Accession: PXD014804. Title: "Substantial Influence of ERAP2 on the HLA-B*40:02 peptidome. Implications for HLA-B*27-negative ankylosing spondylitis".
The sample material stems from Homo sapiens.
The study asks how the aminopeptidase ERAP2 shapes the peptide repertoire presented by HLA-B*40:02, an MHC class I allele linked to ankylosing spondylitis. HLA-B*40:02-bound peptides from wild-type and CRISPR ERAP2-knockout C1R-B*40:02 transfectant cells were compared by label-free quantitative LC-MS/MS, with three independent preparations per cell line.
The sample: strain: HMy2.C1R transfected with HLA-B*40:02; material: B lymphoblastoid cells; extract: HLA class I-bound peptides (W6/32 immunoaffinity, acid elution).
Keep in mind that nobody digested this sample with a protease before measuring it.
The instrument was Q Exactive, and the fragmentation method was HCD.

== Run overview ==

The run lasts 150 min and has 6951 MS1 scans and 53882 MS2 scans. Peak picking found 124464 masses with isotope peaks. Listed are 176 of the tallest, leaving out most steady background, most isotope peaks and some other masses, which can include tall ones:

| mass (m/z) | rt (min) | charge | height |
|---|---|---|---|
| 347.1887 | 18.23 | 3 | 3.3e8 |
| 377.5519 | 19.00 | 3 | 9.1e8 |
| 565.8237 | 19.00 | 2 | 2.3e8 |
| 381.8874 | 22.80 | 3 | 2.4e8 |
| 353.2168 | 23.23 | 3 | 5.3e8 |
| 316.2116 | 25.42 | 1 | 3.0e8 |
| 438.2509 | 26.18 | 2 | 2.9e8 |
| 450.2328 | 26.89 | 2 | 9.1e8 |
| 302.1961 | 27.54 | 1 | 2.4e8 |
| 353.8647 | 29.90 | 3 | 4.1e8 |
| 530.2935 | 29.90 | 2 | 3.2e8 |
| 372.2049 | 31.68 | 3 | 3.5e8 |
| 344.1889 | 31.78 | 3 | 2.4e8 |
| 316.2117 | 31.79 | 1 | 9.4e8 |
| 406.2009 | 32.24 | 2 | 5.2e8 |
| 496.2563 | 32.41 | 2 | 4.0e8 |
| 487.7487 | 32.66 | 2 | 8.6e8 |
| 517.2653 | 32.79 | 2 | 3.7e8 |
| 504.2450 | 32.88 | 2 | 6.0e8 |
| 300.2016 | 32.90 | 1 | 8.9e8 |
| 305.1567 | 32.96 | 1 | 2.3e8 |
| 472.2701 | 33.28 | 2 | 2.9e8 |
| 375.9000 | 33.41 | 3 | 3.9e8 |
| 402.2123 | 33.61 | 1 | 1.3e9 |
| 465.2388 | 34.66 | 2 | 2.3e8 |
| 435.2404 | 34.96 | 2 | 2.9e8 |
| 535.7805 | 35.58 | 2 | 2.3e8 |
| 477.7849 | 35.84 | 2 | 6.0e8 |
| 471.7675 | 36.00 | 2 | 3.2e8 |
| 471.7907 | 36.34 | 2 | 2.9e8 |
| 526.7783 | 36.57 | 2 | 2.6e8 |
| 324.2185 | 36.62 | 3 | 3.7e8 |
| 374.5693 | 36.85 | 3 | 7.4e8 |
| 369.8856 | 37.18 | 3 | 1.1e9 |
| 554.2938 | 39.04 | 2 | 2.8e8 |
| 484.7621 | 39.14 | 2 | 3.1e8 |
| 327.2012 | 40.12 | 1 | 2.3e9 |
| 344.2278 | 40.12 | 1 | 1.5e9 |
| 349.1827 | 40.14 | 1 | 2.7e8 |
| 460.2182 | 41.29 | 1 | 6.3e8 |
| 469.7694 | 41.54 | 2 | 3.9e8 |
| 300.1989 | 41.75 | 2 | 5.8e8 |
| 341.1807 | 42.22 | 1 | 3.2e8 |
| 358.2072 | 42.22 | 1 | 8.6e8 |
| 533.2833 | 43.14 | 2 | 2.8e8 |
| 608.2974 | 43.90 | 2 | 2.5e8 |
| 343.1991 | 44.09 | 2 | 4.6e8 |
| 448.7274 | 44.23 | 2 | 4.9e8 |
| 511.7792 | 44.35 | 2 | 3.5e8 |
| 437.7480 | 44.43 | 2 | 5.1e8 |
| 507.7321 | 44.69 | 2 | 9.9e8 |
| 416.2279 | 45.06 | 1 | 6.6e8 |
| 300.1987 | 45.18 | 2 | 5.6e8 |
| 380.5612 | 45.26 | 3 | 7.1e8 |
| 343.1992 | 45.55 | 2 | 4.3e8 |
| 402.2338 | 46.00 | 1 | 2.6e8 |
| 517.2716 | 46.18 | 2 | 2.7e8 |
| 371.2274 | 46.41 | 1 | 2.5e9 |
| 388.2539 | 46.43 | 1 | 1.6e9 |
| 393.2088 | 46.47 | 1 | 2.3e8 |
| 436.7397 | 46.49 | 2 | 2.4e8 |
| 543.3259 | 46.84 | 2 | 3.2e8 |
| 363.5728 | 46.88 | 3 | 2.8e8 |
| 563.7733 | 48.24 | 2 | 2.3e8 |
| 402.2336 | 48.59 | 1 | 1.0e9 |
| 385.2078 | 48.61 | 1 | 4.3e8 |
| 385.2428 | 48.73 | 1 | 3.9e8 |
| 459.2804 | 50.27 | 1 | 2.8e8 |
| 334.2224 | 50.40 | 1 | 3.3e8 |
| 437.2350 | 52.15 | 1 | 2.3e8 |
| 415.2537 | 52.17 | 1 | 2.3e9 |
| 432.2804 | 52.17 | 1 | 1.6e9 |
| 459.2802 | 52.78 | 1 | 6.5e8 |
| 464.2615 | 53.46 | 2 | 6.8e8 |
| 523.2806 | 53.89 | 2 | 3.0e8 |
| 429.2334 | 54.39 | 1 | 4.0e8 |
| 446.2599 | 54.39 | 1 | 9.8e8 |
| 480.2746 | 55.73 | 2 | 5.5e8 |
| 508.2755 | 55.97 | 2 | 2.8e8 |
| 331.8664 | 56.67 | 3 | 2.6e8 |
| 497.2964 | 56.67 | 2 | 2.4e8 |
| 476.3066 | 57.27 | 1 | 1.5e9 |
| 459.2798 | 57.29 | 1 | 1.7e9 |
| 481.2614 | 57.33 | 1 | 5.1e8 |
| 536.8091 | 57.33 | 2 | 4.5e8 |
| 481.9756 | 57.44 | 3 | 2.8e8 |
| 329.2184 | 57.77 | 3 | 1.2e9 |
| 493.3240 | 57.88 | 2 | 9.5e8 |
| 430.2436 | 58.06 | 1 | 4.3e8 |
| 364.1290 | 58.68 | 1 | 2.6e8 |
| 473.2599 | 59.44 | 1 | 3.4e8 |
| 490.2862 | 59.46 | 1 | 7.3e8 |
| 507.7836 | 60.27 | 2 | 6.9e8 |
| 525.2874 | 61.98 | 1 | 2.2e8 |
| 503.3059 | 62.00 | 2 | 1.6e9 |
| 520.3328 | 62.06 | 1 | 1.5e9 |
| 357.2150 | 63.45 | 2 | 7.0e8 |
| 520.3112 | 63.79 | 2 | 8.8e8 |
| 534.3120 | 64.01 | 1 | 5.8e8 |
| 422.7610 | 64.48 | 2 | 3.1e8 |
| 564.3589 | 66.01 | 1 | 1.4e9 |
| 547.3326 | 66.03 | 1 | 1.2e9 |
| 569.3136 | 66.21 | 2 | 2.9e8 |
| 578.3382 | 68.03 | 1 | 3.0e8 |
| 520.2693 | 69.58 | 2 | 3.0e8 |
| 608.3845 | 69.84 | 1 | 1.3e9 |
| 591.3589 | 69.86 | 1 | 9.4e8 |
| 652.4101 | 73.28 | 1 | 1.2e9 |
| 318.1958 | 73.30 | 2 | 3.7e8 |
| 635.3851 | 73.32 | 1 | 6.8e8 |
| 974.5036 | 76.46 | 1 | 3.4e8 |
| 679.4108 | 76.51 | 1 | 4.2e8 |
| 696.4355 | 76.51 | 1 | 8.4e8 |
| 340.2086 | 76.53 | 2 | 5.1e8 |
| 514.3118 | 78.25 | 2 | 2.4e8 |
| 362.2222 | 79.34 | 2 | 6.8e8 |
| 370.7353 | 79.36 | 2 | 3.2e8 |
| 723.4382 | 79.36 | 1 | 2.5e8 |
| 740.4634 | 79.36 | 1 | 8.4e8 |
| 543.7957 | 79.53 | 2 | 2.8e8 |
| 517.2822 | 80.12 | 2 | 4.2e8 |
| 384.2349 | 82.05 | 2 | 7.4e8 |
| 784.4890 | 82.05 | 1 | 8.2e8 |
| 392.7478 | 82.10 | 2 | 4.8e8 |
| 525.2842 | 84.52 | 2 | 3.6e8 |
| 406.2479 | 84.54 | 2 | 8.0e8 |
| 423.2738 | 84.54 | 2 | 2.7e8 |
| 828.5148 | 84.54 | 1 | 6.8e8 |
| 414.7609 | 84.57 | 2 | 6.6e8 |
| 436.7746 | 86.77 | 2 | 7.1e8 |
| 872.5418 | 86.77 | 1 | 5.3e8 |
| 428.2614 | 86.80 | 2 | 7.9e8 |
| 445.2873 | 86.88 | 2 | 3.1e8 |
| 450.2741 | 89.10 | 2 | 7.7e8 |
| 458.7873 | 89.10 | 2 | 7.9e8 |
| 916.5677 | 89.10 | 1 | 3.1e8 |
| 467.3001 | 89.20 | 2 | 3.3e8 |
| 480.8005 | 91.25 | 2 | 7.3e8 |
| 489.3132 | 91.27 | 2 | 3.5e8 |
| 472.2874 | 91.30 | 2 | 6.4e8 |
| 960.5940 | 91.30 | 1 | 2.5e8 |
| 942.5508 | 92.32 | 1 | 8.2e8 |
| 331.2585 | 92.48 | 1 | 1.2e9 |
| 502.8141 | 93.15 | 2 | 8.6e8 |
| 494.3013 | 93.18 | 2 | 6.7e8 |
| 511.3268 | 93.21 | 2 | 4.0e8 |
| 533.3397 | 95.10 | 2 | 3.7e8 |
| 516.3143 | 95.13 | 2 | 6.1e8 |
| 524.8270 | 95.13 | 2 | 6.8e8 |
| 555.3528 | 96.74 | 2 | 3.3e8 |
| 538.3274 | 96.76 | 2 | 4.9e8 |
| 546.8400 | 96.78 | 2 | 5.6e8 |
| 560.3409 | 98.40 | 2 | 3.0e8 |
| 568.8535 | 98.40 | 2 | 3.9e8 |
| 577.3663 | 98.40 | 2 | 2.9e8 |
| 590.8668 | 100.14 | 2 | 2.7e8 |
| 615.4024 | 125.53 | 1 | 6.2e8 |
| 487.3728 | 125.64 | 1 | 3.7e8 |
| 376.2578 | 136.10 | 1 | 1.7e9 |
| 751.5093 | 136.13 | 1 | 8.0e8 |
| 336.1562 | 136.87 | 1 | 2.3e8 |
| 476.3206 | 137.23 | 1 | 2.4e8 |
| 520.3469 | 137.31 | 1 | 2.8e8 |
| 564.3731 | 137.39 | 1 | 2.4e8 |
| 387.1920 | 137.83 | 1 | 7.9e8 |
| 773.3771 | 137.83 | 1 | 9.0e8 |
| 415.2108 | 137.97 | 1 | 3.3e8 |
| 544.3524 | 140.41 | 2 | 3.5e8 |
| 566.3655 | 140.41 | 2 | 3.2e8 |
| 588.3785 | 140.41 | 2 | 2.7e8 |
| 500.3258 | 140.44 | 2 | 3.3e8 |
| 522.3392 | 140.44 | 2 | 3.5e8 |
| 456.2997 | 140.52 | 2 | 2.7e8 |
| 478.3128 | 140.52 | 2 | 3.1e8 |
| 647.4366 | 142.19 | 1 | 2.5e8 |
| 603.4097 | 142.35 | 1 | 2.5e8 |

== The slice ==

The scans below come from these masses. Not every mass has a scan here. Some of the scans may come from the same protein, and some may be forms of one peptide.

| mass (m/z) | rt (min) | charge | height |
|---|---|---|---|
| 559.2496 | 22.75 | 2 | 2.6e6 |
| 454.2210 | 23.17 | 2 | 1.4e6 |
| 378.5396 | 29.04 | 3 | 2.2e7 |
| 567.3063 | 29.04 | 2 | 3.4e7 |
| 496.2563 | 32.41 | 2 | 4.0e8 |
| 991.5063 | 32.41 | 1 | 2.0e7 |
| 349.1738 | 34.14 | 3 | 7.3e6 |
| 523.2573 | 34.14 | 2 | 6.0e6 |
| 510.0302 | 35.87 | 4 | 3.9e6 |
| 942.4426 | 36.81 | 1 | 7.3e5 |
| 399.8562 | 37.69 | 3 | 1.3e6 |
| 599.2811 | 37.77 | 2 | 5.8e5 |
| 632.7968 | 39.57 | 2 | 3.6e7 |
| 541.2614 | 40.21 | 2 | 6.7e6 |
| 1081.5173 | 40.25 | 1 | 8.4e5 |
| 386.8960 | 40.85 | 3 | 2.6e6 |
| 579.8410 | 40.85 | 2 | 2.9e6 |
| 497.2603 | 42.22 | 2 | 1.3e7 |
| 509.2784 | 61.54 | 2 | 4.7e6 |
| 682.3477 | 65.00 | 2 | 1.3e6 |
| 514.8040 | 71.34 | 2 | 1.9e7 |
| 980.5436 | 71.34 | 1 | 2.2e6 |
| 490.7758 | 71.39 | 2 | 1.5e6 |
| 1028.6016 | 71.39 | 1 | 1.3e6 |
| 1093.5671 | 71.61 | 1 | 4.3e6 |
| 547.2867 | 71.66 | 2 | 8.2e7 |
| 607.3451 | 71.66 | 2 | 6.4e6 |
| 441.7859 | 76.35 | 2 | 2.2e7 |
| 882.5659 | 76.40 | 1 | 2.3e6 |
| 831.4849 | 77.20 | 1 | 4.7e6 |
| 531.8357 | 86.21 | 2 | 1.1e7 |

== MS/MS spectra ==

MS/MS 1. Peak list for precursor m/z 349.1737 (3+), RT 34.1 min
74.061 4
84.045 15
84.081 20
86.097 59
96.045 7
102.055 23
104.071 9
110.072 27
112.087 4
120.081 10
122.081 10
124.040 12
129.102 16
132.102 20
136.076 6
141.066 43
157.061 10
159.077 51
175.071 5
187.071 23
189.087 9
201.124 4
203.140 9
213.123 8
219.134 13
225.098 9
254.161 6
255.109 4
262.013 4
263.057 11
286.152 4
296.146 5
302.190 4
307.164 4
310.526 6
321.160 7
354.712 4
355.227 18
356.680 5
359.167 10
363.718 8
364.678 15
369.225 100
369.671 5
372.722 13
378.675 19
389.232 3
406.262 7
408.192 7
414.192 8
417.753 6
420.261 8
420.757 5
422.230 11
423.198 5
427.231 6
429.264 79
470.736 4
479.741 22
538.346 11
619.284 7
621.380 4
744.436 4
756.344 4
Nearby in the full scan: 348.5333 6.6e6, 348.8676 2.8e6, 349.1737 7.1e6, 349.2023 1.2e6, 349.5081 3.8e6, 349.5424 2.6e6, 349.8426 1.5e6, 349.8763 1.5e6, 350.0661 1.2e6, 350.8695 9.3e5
Hits:
  SDRPYSHAL | 0.90
  SDRM[+15.9949]HALSL | 0.10
More than one sequence is compatible with the scan.
Source protein: Large ribosomal subunit protein eL27 (RPL27, P61353)
Peak identities for the leading candidate: 86.097: L/I immonium, 110.072: H immonium, 112.087: R-NH3 immonium, 132.102: y_1, 136.076: Y immonium, 175.071: a_2, 203.140: y_2, 359.167: b_3, 422.230: y_7++, 427.231: y_4, 470.736: y_8-H2O++, 479.741: y_8++, 619.284: b_5

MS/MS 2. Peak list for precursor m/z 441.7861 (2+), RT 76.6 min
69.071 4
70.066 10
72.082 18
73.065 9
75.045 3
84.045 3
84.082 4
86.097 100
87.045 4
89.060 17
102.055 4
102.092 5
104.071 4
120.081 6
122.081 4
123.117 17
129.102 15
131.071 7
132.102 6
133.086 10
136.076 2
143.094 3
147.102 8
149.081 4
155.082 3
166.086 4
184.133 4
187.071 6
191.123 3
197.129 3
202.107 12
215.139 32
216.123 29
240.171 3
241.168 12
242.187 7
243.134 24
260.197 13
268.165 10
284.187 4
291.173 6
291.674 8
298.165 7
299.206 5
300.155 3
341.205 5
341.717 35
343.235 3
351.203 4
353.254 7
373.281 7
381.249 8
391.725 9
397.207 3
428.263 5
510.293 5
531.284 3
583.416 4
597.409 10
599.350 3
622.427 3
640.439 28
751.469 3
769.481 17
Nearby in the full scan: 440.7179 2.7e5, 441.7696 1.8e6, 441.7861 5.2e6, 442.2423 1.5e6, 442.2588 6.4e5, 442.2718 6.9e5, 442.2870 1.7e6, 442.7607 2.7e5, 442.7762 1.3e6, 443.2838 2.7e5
Hits:
  IEGPIIKL | 0.99
Source protein: Structural maintenance of chromosomes flexible hinge domain-containing protein 1 (SMCHD1, A6NHR9)
Peak identities: 70.066: P immonium, 84.045: E-H2O immonium, 84.082: K-NH3 immonium, 86.097: L/I immonium, 102.055: E immonium, 132.102: y_1, 155.082: int(GP), 187.071: int(EG), 215.139: a_2, 242.187: y_2-H2O, 243.134: b_2, 260.197: y_2, 268.165: int(GPI), 300.155: b_3, 373.281: y_3, 381.249: int(GPII), 397.207: b_4, 510.293: b_5, 583.416: y_5, 640.439: y_6, 751.469: b_7, 769.481: y_7

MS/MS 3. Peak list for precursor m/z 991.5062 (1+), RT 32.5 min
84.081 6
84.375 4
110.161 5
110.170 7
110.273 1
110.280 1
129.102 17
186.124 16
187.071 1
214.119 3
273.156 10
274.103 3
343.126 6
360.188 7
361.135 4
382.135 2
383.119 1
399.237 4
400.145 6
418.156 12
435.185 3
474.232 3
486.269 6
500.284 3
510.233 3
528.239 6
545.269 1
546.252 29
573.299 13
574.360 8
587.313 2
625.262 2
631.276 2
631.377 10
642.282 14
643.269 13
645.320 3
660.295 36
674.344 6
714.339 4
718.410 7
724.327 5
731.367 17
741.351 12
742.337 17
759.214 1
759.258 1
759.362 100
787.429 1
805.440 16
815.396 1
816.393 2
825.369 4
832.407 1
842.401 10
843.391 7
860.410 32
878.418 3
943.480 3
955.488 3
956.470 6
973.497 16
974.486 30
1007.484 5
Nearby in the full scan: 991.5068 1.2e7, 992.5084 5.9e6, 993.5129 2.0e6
Hits:
  GESSGKNVTL | 0.99
Source protein: Large ribosomal subunit protein uL4 (RPL4, P36578)
Peak identities: 84.081: K-NH3 immonium, 186.124: int(GK), 187.071: b_2, 214.119: int(NV), 273.156: int(SGK), 274.103: b_3, 360.188: int(SSGK), 361.135: b_4, 399.237: int(GKNV), 400.145: b_5-H2O, 418.156: b_5, 528.239: b_6-H2O, 546.252: b_6, 574.360: y_5, 631.377: y_6, 642.282: b_7-H2O, 643.269: b_7-NH3, 660.295: b_7, 718.410: y_7, 731.367: a_8, 741.351: b_8-H2O, 742.337: b_8-NH3, 759.362: b_8, 787.429: y_8-H2O, 805.440: y_8, 842.401: b_9-H2O, 843.391: b_9-NH3, 860.410: b_9, 973.497: p-H2O, 974.486: p-NH3

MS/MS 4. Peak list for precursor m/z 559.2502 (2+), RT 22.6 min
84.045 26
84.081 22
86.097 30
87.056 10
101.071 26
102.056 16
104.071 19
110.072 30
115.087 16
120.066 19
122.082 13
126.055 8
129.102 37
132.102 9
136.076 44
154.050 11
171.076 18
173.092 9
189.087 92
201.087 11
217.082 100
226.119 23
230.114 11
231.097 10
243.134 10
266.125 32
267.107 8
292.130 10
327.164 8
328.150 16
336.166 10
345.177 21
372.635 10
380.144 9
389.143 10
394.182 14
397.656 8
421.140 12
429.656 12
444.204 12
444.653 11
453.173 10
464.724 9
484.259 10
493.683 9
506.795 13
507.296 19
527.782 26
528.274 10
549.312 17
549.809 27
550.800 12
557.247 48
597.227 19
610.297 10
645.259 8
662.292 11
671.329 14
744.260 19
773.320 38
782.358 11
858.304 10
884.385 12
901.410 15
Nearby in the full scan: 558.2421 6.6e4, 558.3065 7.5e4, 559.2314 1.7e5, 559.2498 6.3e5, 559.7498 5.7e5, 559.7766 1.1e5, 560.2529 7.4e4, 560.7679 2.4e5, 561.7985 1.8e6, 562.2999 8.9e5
Hits:
  SEYQHQPQT | 0.99
Source protein: Protein HEXIM1 (HEXIM1, O94992)
Peak identities: 84.045: E-H2O immonium, 101.071: Q immonium, 102.056: y_1-H2O, 110.072: H immonium, 120.066: y_1, 136.076: Y immonium, 189.087: a_2, 217.082: b_2, 230.114: y_2-H2O, 231.097: y_2-NH3, 327.164: y_3-H2O, 328.150: y_3-NH3, 345.177: y_3, 380.144: b_3, 394.182: int(QHQ), 557.247: int(YQHQ), 610.297: y_5, 645.259: b_5, 773.320: b_6, 884.385: y_7-NH3, 901.410: y_7

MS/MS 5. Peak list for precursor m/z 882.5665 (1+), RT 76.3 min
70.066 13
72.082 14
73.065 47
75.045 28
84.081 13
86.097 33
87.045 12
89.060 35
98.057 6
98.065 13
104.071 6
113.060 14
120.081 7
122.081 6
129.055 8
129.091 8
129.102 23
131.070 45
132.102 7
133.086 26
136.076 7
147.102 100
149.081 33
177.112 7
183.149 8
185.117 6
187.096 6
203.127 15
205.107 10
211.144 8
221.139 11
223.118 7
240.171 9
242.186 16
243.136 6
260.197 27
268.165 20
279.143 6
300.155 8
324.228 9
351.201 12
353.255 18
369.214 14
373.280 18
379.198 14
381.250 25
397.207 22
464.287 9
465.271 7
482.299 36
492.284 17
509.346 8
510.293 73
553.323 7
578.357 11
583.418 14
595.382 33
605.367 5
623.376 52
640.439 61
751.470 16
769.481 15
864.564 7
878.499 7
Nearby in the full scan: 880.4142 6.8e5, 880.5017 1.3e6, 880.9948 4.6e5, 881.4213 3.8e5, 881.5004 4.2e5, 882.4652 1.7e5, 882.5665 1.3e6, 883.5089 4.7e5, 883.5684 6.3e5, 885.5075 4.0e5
The same neutral mass as scan 2, in a different charge state and at about the same time. The peaks in common include scan 2's b_5, b_7, y_1, y_2, y_3, y_5, y_6 and y_7.
Hits:
  IEGPIIKL | 0.99
Source protein: Structural maintenance of chromosomes flexible hinge domain-containing protein 1 (SMCHD1, A6NHR9)
Peak identities: 70.066: P immonium, 84.081: K-NH3 immonium, 86.097: L/I immonium, 132.102: y_1, 242.186: y_2-H2O, 243.136: b_2, 260.197: y_2, 268.165: int(GPI), 300.155: b_3, 324.228: int(PII), 369.214: a_4, 373.280: y_3, 379.198: b_4-H2O, 381.250: int(GPII), 397.207: b_4, 482.299: a_5, 492.284: b_5-H2O, 510.293: b_5, 583.418: y_5, 595.382: a_6, 605.367: b_6-H2O, 623.376: b_6, 640.439: y_6, 751.470: b_7, 769.481: y_7

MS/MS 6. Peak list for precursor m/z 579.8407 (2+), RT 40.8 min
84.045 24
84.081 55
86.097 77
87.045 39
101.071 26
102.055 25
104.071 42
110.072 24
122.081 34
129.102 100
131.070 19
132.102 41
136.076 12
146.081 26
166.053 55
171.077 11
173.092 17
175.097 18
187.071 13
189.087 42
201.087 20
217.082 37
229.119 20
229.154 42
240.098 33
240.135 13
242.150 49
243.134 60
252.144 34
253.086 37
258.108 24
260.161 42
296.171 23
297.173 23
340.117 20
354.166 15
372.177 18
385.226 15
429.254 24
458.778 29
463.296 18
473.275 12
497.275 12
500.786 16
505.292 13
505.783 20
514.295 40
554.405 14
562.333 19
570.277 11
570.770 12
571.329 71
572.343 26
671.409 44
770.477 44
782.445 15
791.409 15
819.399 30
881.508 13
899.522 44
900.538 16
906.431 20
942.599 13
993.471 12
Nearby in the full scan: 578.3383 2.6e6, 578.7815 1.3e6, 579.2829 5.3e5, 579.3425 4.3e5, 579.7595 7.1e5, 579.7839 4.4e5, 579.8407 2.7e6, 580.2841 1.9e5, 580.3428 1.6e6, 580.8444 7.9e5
Hits:
  SEKKVVVEQL | 0.99
Source protein: Mannose-6-phosphate isomerase (MPI, P34949)
Peak identities: 84.045: E-H2O immonium, 84.081: K-NH3 immonium, 86.097: L/I immonium, 101.071: Q immonium, 102.055: E immonium, 132.102: y_1, 189.087: a_2, 217.082: b_2, 242.150: y_2-H2O, 243.134: y_2-NH3, 260.161: y_2, 372.177: y_3-NH3, 473.275: b_4, 505.292: b_9-H2O++, 505.783: b_9-NH3++, 514.295: b_9++, 571.329: p-NH3++, 572.343: b_5, 671.409: b_6, 770.477: b_7, 881.508: b_8-H2O, 899.522: b_8, 942.599: y_8

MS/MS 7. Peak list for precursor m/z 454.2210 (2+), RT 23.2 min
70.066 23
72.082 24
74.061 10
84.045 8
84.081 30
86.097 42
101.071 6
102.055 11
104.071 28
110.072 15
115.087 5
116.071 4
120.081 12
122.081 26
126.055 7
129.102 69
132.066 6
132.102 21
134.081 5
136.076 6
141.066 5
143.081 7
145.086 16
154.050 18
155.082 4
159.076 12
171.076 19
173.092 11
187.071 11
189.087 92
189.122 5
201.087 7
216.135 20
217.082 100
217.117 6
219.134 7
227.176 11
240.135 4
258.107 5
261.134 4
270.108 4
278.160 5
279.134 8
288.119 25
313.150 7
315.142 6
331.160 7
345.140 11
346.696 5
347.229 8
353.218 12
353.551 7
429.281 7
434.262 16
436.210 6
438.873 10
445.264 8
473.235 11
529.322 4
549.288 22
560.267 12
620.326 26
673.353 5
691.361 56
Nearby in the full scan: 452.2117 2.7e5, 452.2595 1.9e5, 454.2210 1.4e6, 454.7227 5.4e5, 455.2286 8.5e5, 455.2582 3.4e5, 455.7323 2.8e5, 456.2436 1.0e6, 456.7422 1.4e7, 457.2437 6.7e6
Hits:
  SEAADSKSL | 0.99
Source protein: Beta/gamma crystallin domain-containing protein 1 (CRYBG1, Q9Y4K1)
Peak identities: 84.045: E-H2O immonium, 84.081: K-NH3 immonium, 86.097: L/I immonium, 102.055: E immonium, 115.087: int(AA-CO), 132.102: y_1, 143.081: int(AA), 159.076: int(AD-CO), 173.092: int(EA-CO), 187.071: int(AD), 189.087: a_2, 201.087: int(EA), 216.135: int(SK), 217.082: b_2, 219.134: y_2, 258.107: int(AAD), 270.108: b_3-H2O, 288.119: b_3, 313.150: int(DSK-H2O), 331.160: int(DSK), 345.140: int(AADS), 347.229: y_3, 434.262: y_4, 549.288: y_5, 620.326: y_6, 673.353: y_7-H2O, 691.361: y_7

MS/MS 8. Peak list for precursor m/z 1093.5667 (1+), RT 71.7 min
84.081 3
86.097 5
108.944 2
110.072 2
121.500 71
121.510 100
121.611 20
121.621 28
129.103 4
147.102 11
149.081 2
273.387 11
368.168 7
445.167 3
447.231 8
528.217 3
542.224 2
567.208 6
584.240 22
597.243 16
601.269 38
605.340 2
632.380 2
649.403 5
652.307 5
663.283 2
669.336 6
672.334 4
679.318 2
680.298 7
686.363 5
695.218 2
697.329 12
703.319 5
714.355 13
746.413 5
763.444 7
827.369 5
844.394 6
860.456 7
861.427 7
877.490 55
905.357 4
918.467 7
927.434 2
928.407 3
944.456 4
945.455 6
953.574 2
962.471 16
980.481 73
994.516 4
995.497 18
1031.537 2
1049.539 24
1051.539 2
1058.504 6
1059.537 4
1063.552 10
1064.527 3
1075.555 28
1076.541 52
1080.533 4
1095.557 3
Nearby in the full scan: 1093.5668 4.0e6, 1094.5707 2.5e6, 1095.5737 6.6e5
Hits:
  SENNRIFTL | 0.99
Source protein: Adenosine kinase (ADK, P55263)
Peak identities: 86.097: L/I immonium, 445.167: b_4, 584.240: b_5-NH3, 601.269: b_5, 632.380: y_5-NH3, 649.403: y_5, 686.363: a_6, 697.329: b_6-NH3, 714.355: b_6, 746.413: y_6-NH3, 763.444: y_6, 844.394: b_7-NH3, 860.456: y_7-NH3, 861.427: b_7, 877.490: y_7, 944.456: b_8-H2O, 945.455: b_8-NH3, 962.471: b_8, 1075.555: p-H2O, 1076.541: p-NH3

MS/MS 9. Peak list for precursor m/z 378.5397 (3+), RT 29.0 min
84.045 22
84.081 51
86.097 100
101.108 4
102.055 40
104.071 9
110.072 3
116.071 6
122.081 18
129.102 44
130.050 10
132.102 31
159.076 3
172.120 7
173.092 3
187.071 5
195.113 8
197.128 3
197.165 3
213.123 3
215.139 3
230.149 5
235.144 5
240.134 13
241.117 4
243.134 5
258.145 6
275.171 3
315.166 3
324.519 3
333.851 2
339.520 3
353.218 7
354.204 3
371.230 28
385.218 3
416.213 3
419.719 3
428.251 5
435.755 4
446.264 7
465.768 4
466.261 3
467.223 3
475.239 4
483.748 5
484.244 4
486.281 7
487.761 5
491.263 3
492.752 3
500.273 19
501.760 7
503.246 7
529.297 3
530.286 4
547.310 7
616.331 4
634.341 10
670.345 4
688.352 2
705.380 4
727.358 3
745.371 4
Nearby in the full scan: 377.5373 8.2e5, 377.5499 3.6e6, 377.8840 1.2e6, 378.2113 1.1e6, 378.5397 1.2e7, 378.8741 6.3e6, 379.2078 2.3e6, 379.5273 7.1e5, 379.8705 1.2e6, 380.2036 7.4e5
Hits:
  KEIESTKGEL | 0.99
Source protein: Protein Spindly (SPDL1, Q96EA4)
Peak identities: 84.045: E-H2O immonium, 84.081: K-NH3 immonium, 86.097: L/I immonium, 101.108: a_1, 102.055: E immonium, 132.102: y_1, 159.076: int(GE-CO), 187.071: int(GE), 230.149: a_2, 240.134: b_2-H2O, 241.117: b_2-NH3, 243.134: y_2-H2O, 258.145: b_2, 315.166: int(KGE), 353.218: b_3-H2O, 354.204: b_3-NH3, 371.230: b_3, 416.213: int(TKGE), 428.251: y_4-H2O, 446.264: y_4, 492.752: b_9-H2O++, 500.273: b_4, 501.760: b_9++, 529.297: y_5-H2O, 530.286: y_5-NH3, 547.310: y_5, 616.331: y_6-H2O, 634.341: y_6, 670.345: b_6-H2O, 688.352: b_6, 745.371: y_7-H2O

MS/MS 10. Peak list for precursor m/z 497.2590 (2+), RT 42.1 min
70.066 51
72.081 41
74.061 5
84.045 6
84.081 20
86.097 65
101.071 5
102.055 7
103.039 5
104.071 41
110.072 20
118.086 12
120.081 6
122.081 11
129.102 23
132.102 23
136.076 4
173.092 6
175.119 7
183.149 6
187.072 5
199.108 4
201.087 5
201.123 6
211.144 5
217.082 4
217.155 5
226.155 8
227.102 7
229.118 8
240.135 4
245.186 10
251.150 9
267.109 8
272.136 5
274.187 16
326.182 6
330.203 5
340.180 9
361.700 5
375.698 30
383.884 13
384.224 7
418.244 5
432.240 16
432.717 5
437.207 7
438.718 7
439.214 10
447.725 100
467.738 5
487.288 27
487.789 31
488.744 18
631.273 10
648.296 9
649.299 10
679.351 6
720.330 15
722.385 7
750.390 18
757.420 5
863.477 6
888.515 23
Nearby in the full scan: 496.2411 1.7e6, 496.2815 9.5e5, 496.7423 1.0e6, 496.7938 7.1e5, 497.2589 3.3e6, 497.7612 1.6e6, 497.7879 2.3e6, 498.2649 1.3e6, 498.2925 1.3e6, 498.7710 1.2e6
Hits:
  RDFSVDRV | 0.65
Source protein: Retrotransposon-derived protein PEG10 (PEG10, Q86TG7), if the peptide is right
Peak identities: 72.081: V immonium, 118.086: y_1, 120.081: F immonium, 272.136: b_2, 274.187: y_2, 361.700: y_6++, 438.718: b_7++, 488.744: p-NH3++, 720.330: b_6, 722.385: y_6

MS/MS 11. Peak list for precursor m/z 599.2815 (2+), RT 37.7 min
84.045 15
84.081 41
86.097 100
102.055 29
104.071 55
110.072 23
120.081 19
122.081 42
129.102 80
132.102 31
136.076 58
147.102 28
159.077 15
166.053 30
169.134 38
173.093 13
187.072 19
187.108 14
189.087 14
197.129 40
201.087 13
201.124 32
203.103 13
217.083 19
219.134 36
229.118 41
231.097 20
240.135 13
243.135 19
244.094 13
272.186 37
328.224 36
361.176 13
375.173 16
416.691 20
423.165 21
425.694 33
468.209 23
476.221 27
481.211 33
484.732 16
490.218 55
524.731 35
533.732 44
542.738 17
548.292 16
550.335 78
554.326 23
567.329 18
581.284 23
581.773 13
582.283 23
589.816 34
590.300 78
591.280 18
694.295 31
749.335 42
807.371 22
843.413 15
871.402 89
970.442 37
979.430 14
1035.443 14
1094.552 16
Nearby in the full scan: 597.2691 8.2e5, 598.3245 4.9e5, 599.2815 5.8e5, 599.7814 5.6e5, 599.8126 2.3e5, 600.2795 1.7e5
Hits:
  YERYHTESL | 0.98
Source protein: Protein HEXIM1 (HEXIM1, O94992)
Peak identities: 84.045: E-H2O immonium, 86.097: L/I immonium, 102.055: E immonium, 110.072: H immonium, 132.102: y_1, 136.076: Y immonium, 201.124: y_2-H2O, 219.134: y_2, 375.173: b_5++, 416.691: b_6-H2O++, 425.694: b_6++, 481.211: b_7-H2O++, 490.218: b_7++, 524.731: b_8-H2O++, 533.732: b_8++, 749.335: b_5, 979.430: b_7

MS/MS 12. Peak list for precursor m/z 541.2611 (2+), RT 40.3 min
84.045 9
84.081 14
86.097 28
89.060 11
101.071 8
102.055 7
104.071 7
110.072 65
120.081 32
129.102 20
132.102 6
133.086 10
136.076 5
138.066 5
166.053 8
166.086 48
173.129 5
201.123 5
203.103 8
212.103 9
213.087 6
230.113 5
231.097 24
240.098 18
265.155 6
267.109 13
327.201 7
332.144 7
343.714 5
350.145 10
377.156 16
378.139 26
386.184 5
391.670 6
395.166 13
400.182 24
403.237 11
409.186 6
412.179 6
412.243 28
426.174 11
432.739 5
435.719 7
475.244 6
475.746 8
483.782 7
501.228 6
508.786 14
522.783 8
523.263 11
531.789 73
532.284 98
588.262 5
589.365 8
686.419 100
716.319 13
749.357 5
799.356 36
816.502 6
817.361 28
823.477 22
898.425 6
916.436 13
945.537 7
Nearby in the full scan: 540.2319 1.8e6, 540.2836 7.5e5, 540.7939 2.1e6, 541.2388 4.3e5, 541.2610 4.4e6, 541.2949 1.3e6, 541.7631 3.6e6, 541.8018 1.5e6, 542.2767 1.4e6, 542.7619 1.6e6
Hits:
  KENESQTVF | 0.99
Source protein: Zinc finger and BTB domain-containing protein 21 (ZBTB21, Q9ULJ3)
Peak identities: 84.045: E-H2O immonium, 84.081: K-NH3 immonium, 101.071: Q immonium, 102.055: E immonium, 120.081: F immonium, 166.086: y_1, 265.155: y_2, 400.182: b_7-H2O++, 409.186: b_7++, 501.228: b_4, 588.262: b_5, 716.319: b_6, 799.356: b_7-H2O, 817.361: b_7, 898.425: b_8-H2O, 916.436: b_8
Likely co-fragmented peptide: QEHPSIRTL/2 at m/z 540.79, with 132.102: y_1, 395.166: b_3, 589.365: y_5, 686.419: y_6, 823.477: y_7

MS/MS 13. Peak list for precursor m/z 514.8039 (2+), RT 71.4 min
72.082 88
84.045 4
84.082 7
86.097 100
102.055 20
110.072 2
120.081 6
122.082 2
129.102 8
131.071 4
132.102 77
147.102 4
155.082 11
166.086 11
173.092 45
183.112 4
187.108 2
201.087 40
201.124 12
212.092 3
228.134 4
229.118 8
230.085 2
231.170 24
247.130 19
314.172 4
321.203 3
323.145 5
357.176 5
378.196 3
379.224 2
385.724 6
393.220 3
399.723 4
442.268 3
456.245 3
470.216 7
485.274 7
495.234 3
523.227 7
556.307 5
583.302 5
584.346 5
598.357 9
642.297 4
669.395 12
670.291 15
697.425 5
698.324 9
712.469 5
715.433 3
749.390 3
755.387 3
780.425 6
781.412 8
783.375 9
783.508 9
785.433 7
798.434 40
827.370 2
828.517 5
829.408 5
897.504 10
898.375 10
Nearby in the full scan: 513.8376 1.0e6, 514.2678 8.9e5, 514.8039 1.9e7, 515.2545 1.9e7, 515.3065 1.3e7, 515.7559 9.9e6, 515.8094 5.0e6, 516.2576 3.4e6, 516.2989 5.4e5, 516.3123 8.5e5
Hits:
  AELKNLEVL | 0.99
Source protein: Ras suppressor protein 1 (RSU1, Q15404)
Peak identities: 72.082: V immonium, 84.045: E-H2O immonium, 84.082: K-NH3 immonium, 86.097: L/I immonium, 102.055: E immonium, 132.102: y_1, 173.092: a_2, 201.087: b_2, 201.124: int(EV-CO), 228.134: int(NL), 229.118: int(EV), 231.170: y_2, 314.172: b_3, 357.176: int(NLE), 399.723: b_7++, 442.268: b_4, 456.245: int(NLEV), 485.274: int(ELKN), 556.307: b_5, 669.395: b_6, 697.425: y_6-H2O, 715.433: y_6, 780.425: b_7-H2O, 781.412: b_7-NH3, 798.434: b_7, 828.517: y_7, 897.504: b_8

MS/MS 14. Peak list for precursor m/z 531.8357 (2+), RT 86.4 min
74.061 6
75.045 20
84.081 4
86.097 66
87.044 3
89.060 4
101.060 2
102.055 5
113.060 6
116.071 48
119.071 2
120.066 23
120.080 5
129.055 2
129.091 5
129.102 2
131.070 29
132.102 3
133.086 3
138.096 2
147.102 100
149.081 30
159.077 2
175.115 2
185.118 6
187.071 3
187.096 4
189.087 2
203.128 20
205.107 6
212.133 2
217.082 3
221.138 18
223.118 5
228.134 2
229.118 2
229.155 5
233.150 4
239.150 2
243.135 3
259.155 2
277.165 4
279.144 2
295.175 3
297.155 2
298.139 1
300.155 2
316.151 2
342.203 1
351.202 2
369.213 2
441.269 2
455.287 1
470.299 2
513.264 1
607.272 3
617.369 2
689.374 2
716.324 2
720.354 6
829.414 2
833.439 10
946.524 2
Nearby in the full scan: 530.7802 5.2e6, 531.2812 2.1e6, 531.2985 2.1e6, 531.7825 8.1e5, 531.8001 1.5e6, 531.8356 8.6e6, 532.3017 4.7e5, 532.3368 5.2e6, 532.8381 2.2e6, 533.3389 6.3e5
Hits: none found

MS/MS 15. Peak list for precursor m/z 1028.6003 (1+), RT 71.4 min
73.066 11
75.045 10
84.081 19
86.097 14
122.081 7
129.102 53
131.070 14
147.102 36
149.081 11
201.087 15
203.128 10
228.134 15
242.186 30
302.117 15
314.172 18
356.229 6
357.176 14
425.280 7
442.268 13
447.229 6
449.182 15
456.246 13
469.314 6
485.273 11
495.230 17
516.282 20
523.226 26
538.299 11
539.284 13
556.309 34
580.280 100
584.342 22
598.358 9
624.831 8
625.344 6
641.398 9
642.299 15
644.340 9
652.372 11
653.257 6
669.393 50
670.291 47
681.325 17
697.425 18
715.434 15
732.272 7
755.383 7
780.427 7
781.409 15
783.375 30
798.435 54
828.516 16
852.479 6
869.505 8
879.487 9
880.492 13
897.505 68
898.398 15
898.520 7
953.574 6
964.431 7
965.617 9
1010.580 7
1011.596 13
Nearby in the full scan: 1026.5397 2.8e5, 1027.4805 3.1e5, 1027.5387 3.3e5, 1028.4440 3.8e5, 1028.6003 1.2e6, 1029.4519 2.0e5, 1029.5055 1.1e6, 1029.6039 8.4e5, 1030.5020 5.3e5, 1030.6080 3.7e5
Same neutral mass as scan 13, at another charge and at about the same time. The peaks in common include that scan's b_3, b_4, b_5, b_6, b_7, b_8, y_6 and y_7.
Hits:
  AELKNLEVL | 0.99
Source protein: Ras suppressor protein 1 (RSU1, Q15404)
Peak identities: 84.081: K-NH3 immonium, 86.097: L/I immonium, 201.087: b_2, 314.172: b_3, 356.229: int(LKN), 357.176: int(NLE), 442.268: b_4, 456.246: int(NLEV), 469.314: int(LKNL), 485.273: int(ELKN), 538.299: b_5-H2O, 539.284: b_5-NH3, 556.309: b_5, 641.398: a_6, 652.372: b_6-NH3, 669.393: b_6, 697.425: y_6-H2O, 715.434: y_6, 780.427: b_7-H2O, 781.409: b_7-NH3, 798.435: b_7, 828.516: y_7, 869.505: a_8, 879.487: b_8-H2O, 897.505: b_8, 1010.580: p-H2O
Likely co-fragmented peptide: AEANHFIDL/1 at m/z 1029.50, with 523.226: b_5, 644.340: y_5, 670.291: b_6, 783.375: b_7

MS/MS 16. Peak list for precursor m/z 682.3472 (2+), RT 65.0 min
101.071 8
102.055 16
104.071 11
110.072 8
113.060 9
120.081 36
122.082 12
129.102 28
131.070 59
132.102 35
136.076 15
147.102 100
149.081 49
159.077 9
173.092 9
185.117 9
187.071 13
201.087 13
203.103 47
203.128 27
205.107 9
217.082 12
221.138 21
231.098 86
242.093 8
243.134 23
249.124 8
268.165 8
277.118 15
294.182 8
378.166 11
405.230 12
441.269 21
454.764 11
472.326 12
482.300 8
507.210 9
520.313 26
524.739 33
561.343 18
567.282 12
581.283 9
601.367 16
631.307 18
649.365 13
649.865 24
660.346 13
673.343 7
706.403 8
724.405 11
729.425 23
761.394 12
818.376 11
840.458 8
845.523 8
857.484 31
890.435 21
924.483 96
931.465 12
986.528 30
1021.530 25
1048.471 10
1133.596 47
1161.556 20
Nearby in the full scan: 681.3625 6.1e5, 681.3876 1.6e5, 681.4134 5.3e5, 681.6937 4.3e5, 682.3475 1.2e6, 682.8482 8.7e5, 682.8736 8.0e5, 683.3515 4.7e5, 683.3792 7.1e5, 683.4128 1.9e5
Hits:
  TEFEQQERLLA | 0.99
Source protein: Protein Spindly (SPDL1, Q96EA4)
Peak identities: 101.071: Q immonium, 102.055: E immonium, 120.081: F immonium, 203.103: a_2, 231.098: b_2, 378.166: b_3, 472.326: y_4, 507.210: b_4, 524.739: b_8++, 581.283: b_9++, 601.367: y_5, 673.343: p-H2O++, 729.425: y_6, 840.458: y_7-NH3, 857.484: y_7, 986.528: y_8, 1048.471: b_8, 1133.596: y_9, 1161.556: b_9

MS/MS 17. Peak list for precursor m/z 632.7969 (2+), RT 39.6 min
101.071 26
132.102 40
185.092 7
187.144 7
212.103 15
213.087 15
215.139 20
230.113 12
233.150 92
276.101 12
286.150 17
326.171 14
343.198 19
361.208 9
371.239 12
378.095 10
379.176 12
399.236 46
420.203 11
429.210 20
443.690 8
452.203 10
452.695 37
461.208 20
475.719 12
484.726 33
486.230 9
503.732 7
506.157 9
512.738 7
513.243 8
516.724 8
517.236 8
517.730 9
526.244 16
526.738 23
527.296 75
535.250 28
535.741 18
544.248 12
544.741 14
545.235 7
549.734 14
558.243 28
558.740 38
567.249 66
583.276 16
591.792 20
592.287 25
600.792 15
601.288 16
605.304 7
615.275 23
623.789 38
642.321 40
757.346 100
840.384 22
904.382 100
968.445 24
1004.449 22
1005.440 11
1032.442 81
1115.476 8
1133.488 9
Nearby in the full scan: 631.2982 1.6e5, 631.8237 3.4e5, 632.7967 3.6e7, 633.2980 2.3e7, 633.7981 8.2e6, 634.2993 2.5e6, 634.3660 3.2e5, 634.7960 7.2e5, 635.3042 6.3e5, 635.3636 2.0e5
Hits:
  REIQDDM[+15.9949]QTL | 0.99
Source protein: Structural maintenance of chromosomes flexible hinge domain-containing protein 1 (SMCHD1, A6NHR9)
Peak identities: 101.071: Q immonium, 132.102: y_1, 212.103: int(QT-H2O), 215.139: y_2-H2O, 230.113: int(QT), 233.150: y_2, 276.101: int(M[+15.9949]Q), 286.150: b_2, 343.198: y_3-H2O, 361.208: y_3, 371.239: a_3, 378.095: int(DDM[+15.9949]), 379.176: b_6++, 399.236: b_3, 443.690: b_7-H2O++, 452.695: b_7++, 506.157: int(QDDM[+15.9949]), 516.724: b_8++, 527.296: b_4, 558.243: b_9-H2O++, 558.740: b_9-NH3++, 567.249: b_9++, 623.789: p-H2O++, 642.321: b_5, 757.346: b_6, 840.384: b_7-CH4SO, 904.382: b_7, 968.445: b_8-CH4SO, 1004.449: a_8, 1032.442: b_8, 1115.476: b_9-H2O, 1133.488: b_9

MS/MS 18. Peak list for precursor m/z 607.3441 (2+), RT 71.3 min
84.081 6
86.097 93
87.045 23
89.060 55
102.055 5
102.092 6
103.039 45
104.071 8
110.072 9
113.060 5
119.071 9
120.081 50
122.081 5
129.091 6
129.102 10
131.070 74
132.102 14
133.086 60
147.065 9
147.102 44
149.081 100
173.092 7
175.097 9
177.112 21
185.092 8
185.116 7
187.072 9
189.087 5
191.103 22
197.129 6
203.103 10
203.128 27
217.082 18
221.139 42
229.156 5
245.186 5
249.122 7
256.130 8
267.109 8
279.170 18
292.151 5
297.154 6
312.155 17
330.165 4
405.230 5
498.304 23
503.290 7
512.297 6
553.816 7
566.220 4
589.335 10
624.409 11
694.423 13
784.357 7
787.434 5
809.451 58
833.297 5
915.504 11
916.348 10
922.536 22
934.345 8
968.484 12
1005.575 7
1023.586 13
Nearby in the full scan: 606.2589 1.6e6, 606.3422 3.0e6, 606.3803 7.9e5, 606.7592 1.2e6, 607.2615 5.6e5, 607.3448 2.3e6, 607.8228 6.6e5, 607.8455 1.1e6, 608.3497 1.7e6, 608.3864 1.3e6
Hits:
  REVLPVDITTA | 0.99
Source protein: Protein Spindly (SPDL1, Q96EA4)
Peak identities: 86.097: L/I immonium, 102.055: E immonium, 173.092: y_2-H2O, 191.103: y_2, 292.151: y_3, 312.155: int(PVD), 330.165: int(DIT), 405.230: y_4, 498.304: b_4, 503.290: b_9-H2O++, 512.297: b_9++, 553.816: b_10-H2O++, 694.423: b_6, 809.451: b_7, 922.536: b_8, 1005.575: b_9-H2O, 1023.586: b_9

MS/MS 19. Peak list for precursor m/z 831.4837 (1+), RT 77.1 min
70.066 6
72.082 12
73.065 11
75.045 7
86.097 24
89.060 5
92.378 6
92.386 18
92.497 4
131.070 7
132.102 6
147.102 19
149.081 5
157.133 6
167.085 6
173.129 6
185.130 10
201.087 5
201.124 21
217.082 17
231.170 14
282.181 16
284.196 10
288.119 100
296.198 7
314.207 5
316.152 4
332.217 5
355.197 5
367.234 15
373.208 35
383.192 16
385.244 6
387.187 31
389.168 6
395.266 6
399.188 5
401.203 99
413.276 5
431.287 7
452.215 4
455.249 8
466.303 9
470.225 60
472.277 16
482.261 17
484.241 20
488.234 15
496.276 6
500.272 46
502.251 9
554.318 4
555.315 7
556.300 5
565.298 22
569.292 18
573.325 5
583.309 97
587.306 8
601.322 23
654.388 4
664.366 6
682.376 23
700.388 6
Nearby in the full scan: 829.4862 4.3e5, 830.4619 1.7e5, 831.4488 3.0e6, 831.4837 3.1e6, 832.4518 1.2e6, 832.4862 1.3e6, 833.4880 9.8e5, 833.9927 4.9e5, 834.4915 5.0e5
Hits:
  SEAIVTVI | 0.95
Source protein: Transmembrane protein 69 (TMEM69, Q5SWH9)
Peak identities: 72.082: V immonium, 86.097: L/I immonium, 132.102: y_1, 157.133: int(AI-CO), 173.129: int(VT-CO), 185.130: int(AI), 201.087: int(EA), 201.124: int(VT), 217.082: b_2, 231.170: y_2, 284.196: int(AIV), 288.119: b_3, 314.207: y_3-H2O, 332.217: y_3, 373.208: a_4, 383.192: b_4-H2O, 385.244: int(AIVT), 401.203: b_4, 413.276: y_4-H2O, 431.287: y_4, 472.277: a_5, 482.261: b_5-H2O, 500.272: b_5, 573.325: a_6, 583.309: b_6-H2O, 601.322: b_6, 682.376: b_7-H2O, 700.388: b_7

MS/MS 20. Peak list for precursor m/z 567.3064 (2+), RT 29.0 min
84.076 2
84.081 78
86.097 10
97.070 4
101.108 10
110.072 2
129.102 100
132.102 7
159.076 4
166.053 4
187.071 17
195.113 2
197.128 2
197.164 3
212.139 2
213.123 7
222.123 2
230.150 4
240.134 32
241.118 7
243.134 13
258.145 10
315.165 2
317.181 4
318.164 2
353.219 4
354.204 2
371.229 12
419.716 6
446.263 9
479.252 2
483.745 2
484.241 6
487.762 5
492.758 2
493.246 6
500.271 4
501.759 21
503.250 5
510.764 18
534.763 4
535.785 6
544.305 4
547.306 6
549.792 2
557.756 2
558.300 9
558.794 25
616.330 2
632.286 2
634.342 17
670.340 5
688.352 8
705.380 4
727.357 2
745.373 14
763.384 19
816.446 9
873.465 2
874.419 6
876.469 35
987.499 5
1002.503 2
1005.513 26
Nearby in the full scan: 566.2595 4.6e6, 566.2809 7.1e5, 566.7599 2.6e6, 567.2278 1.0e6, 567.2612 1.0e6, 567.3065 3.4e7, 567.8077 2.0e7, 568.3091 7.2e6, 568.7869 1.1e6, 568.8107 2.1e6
Same neutral mass as scan 9, in a different charge state and at about the same time. The peaks in common include that scan's b_3, b_4, b_6, b_9++, y_1, y_4, y_5 and y_6.
Hits:
  KEIESTKGEL | 0.99
Source protein: Protein Spindly (SPDL1, Q96EA4)
Peak identities: 84.081: K-NH3 immonium, 86.097: L/I immonium, 101.108: a_1, 132.102: y_1, 159.076: int(GE-CO), 187.071: int(GE), 230.150: a_2, 240.134: b_2-H2O, 241.118: b_2-NH3, 243.134: y_2-H2O, 258.145: b_2, 315.165: int(KGE), 317.181: int(STK), 318.164: y_3, 353.219: b_3-H2O, 354.204: b_3-NH3, 371.229: b_3, 446.263: y_4, 492.758: b_9-H2O++, 493.246: b_9-NH3++, 500.271: b_4, 501.759: b_9++, 547.306: y_5, 558.300: p-H2O++, 558.794: p-NH3++, 616.330: y_6-H2O, 634.342: y_6, 670.340: b_6-H2O, 688.352: b_6, 745.373: y_7-H2O, 763.384: y_7, 816.446: b_7, 873.465: b_8, 876.469: y_8, 987.499: y_9-H2O, 1002.503: b_9, 1005.513: y_9

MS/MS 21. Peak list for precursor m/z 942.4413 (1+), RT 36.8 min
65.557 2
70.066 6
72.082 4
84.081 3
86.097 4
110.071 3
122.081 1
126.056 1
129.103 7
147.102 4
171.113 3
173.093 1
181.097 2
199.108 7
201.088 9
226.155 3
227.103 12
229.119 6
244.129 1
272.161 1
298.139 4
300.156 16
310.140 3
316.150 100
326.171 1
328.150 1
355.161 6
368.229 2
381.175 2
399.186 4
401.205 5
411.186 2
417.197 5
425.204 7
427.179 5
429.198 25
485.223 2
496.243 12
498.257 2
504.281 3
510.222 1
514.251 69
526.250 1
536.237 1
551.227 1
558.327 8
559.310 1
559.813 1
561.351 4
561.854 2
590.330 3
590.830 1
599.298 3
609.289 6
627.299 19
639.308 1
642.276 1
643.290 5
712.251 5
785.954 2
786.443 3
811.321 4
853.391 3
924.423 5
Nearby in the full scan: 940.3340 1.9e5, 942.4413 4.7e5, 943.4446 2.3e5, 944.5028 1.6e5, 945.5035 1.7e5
Hits:
  AEVEPTPEA | 0.99
Source protein: Protein HEXIM1 (HEXIM1, O94992)
Peak identities: 70.066: P immonium, 72.082: V immonium, 171.113: int(PT-CO), 173.093: a_2, 181.097: int(PT-H2O), 199.108: int(PT), 201.088: b_2, 227.103: int(EP), 229.119: int(EV), 272.161: a_3, 298.139: y_3-H2O, 300.156: b_3, 310.140: int(EPT-H2O), 316.150: y_3, 326.171: int(VEP), 328.150: int(EPT), 399.186: y_4-H2O, 401.205: a_4, 411.186: b_4-H2O, 417.197: y_4, 425.204: int(EPTP), 429.198: b_4, 496.243: y_5-H2O, 498.257: a_5, 514.251: y_5, 526.250: b_5, 609.289: b_6-H2O, 627.299: b_6, 643.290: y_6, 853.391: b_8, 924.423: p-H2O

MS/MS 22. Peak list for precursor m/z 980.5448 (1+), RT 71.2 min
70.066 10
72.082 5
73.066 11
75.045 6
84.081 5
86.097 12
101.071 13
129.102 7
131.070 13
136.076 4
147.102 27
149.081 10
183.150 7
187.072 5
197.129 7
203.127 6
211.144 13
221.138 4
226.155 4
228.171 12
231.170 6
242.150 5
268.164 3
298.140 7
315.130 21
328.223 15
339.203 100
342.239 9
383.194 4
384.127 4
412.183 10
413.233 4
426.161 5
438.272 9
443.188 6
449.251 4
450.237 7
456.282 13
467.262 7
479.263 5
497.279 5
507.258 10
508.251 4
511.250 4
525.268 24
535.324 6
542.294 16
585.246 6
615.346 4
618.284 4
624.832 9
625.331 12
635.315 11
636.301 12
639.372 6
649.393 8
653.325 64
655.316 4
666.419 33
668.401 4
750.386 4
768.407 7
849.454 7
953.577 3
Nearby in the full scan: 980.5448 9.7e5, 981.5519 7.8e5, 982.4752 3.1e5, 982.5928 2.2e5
Hits:
  GEQPLQPVL | 0.99
Source protein: H/ACA ribonucleoprotein complex non-core subunit NAF1 (NAF1, Q96HR8)
Peak identities: 70.066: P immonium, 72.082: V immonium, 86.097: L/I immonium, 101.071: Q immonium, 187.072: b_2, 231.170: y_2, 315.130: b_3, 328.223: y_3, 339.203: int(QPL), 412.183: b_4, 438.272: y_4-H2O, 456.282: y_4, 467.262: int(QPLQ), 507.258: b_5-H2O, 525.268: b_5, 535.324: int(PLQPV), 625.331: a_6, 635.315: b_6-H2O, 636.301: b_6-NH3, 649.393: y_6-NH3, 653.325: b_6, 666.419: y_6, 750.386: b_7, 849.454: b_8

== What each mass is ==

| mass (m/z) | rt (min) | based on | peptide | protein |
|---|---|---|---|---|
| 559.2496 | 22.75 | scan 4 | SEYQHQPQT | HEXIM1 |
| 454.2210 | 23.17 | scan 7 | SEAADSKSL | CRYBG1 |
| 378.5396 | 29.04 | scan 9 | KEIESTKGEL | SPDL1 |
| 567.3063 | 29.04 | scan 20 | KEIESTKGEL | SPDL1 |
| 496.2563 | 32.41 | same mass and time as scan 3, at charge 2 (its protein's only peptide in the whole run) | GESSGKNVTL | RPL4 (rests on one peptide) |
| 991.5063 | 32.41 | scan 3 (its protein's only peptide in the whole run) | GESSGKNVTL | RPL4 (rests on one peptide) |
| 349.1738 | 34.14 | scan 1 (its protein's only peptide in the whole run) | SDRPYSHAL | RPL27 (rests on one peptide) |
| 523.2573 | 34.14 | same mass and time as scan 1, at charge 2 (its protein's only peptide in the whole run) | SDRPYSHAL | RPL27 (rests on one peptide) |
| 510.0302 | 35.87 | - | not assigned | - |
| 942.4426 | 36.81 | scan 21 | AEVEPTPEA | HEXIM1 |
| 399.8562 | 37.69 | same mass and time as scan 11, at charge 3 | YERYHTESL | HEXIM1 |
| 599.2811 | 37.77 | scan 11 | YERYHTESL | HEXIM1 |
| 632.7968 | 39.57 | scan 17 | REIQDDM[+15.9949]QTL | SMCHD1 |
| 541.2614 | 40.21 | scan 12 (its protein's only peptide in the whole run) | KENESQTVF | ZBTB21 (rests on one peptide) |
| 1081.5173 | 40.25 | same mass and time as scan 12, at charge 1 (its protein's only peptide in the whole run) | KENESQTVF | ZBTB21 (rests on one peptide) |
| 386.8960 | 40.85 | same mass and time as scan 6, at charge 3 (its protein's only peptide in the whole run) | SEKKVVVEQL | MPI (rests on one peptide) |
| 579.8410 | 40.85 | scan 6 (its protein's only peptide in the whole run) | SEKKVVVEQL | MPI (rests on one peptide) |
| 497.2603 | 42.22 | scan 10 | RDFSVDRV (uncertain) | PEG10, if the peptide is right |
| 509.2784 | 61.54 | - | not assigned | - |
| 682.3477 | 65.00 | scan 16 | TEFEQQERLLA | SPDL1 |
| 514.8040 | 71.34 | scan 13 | AELKNLEVL | RSU1 |
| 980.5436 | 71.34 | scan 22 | GEQPLQPVL | NAF1 |
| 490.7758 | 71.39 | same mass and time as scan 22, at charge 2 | GEQPLQPVL | NAF1 |
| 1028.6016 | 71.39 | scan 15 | AELKNLEVL | RSU1 |
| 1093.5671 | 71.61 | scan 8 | SENNRIFTL | ADK |
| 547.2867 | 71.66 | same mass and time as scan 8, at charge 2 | SENNRIFTL | ADK |
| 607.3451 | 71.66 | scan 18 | REVLPVDITTA | SPDL1 |
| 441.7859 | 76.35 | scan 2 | IEGPIIKL | SMCHD1 |
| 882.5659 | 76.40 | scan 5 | IEGPIIKL | SMCHD1 |
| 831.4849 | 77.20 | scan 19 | SEAIVTVI | TMEM69 |
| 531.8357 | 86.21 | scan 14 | not assigned | - |

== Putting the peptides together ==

- Scans 2, 5 and 17: 2 peptides of Structural maintenance of chromosomes flexible hinge domain-containing protein 1 (SMCHD1, A6NHR9). These scans cover residues 393-402 and 1352-1359 of its 2005 residues.
- Scans 4, 11 and 21: 3 peptides of Protein HEXIM1 (HEXIM1, O94992). These scans cover residues 7-15, 107-115 and 271-279 of its 359 residues.
- Scans 9, 16, 18 and 20: 3 peptides of Protein Spindly (SPDL1, Q96EA4). These scans cover residues 311-321, 380-389 and 453-463 of its 605 residues.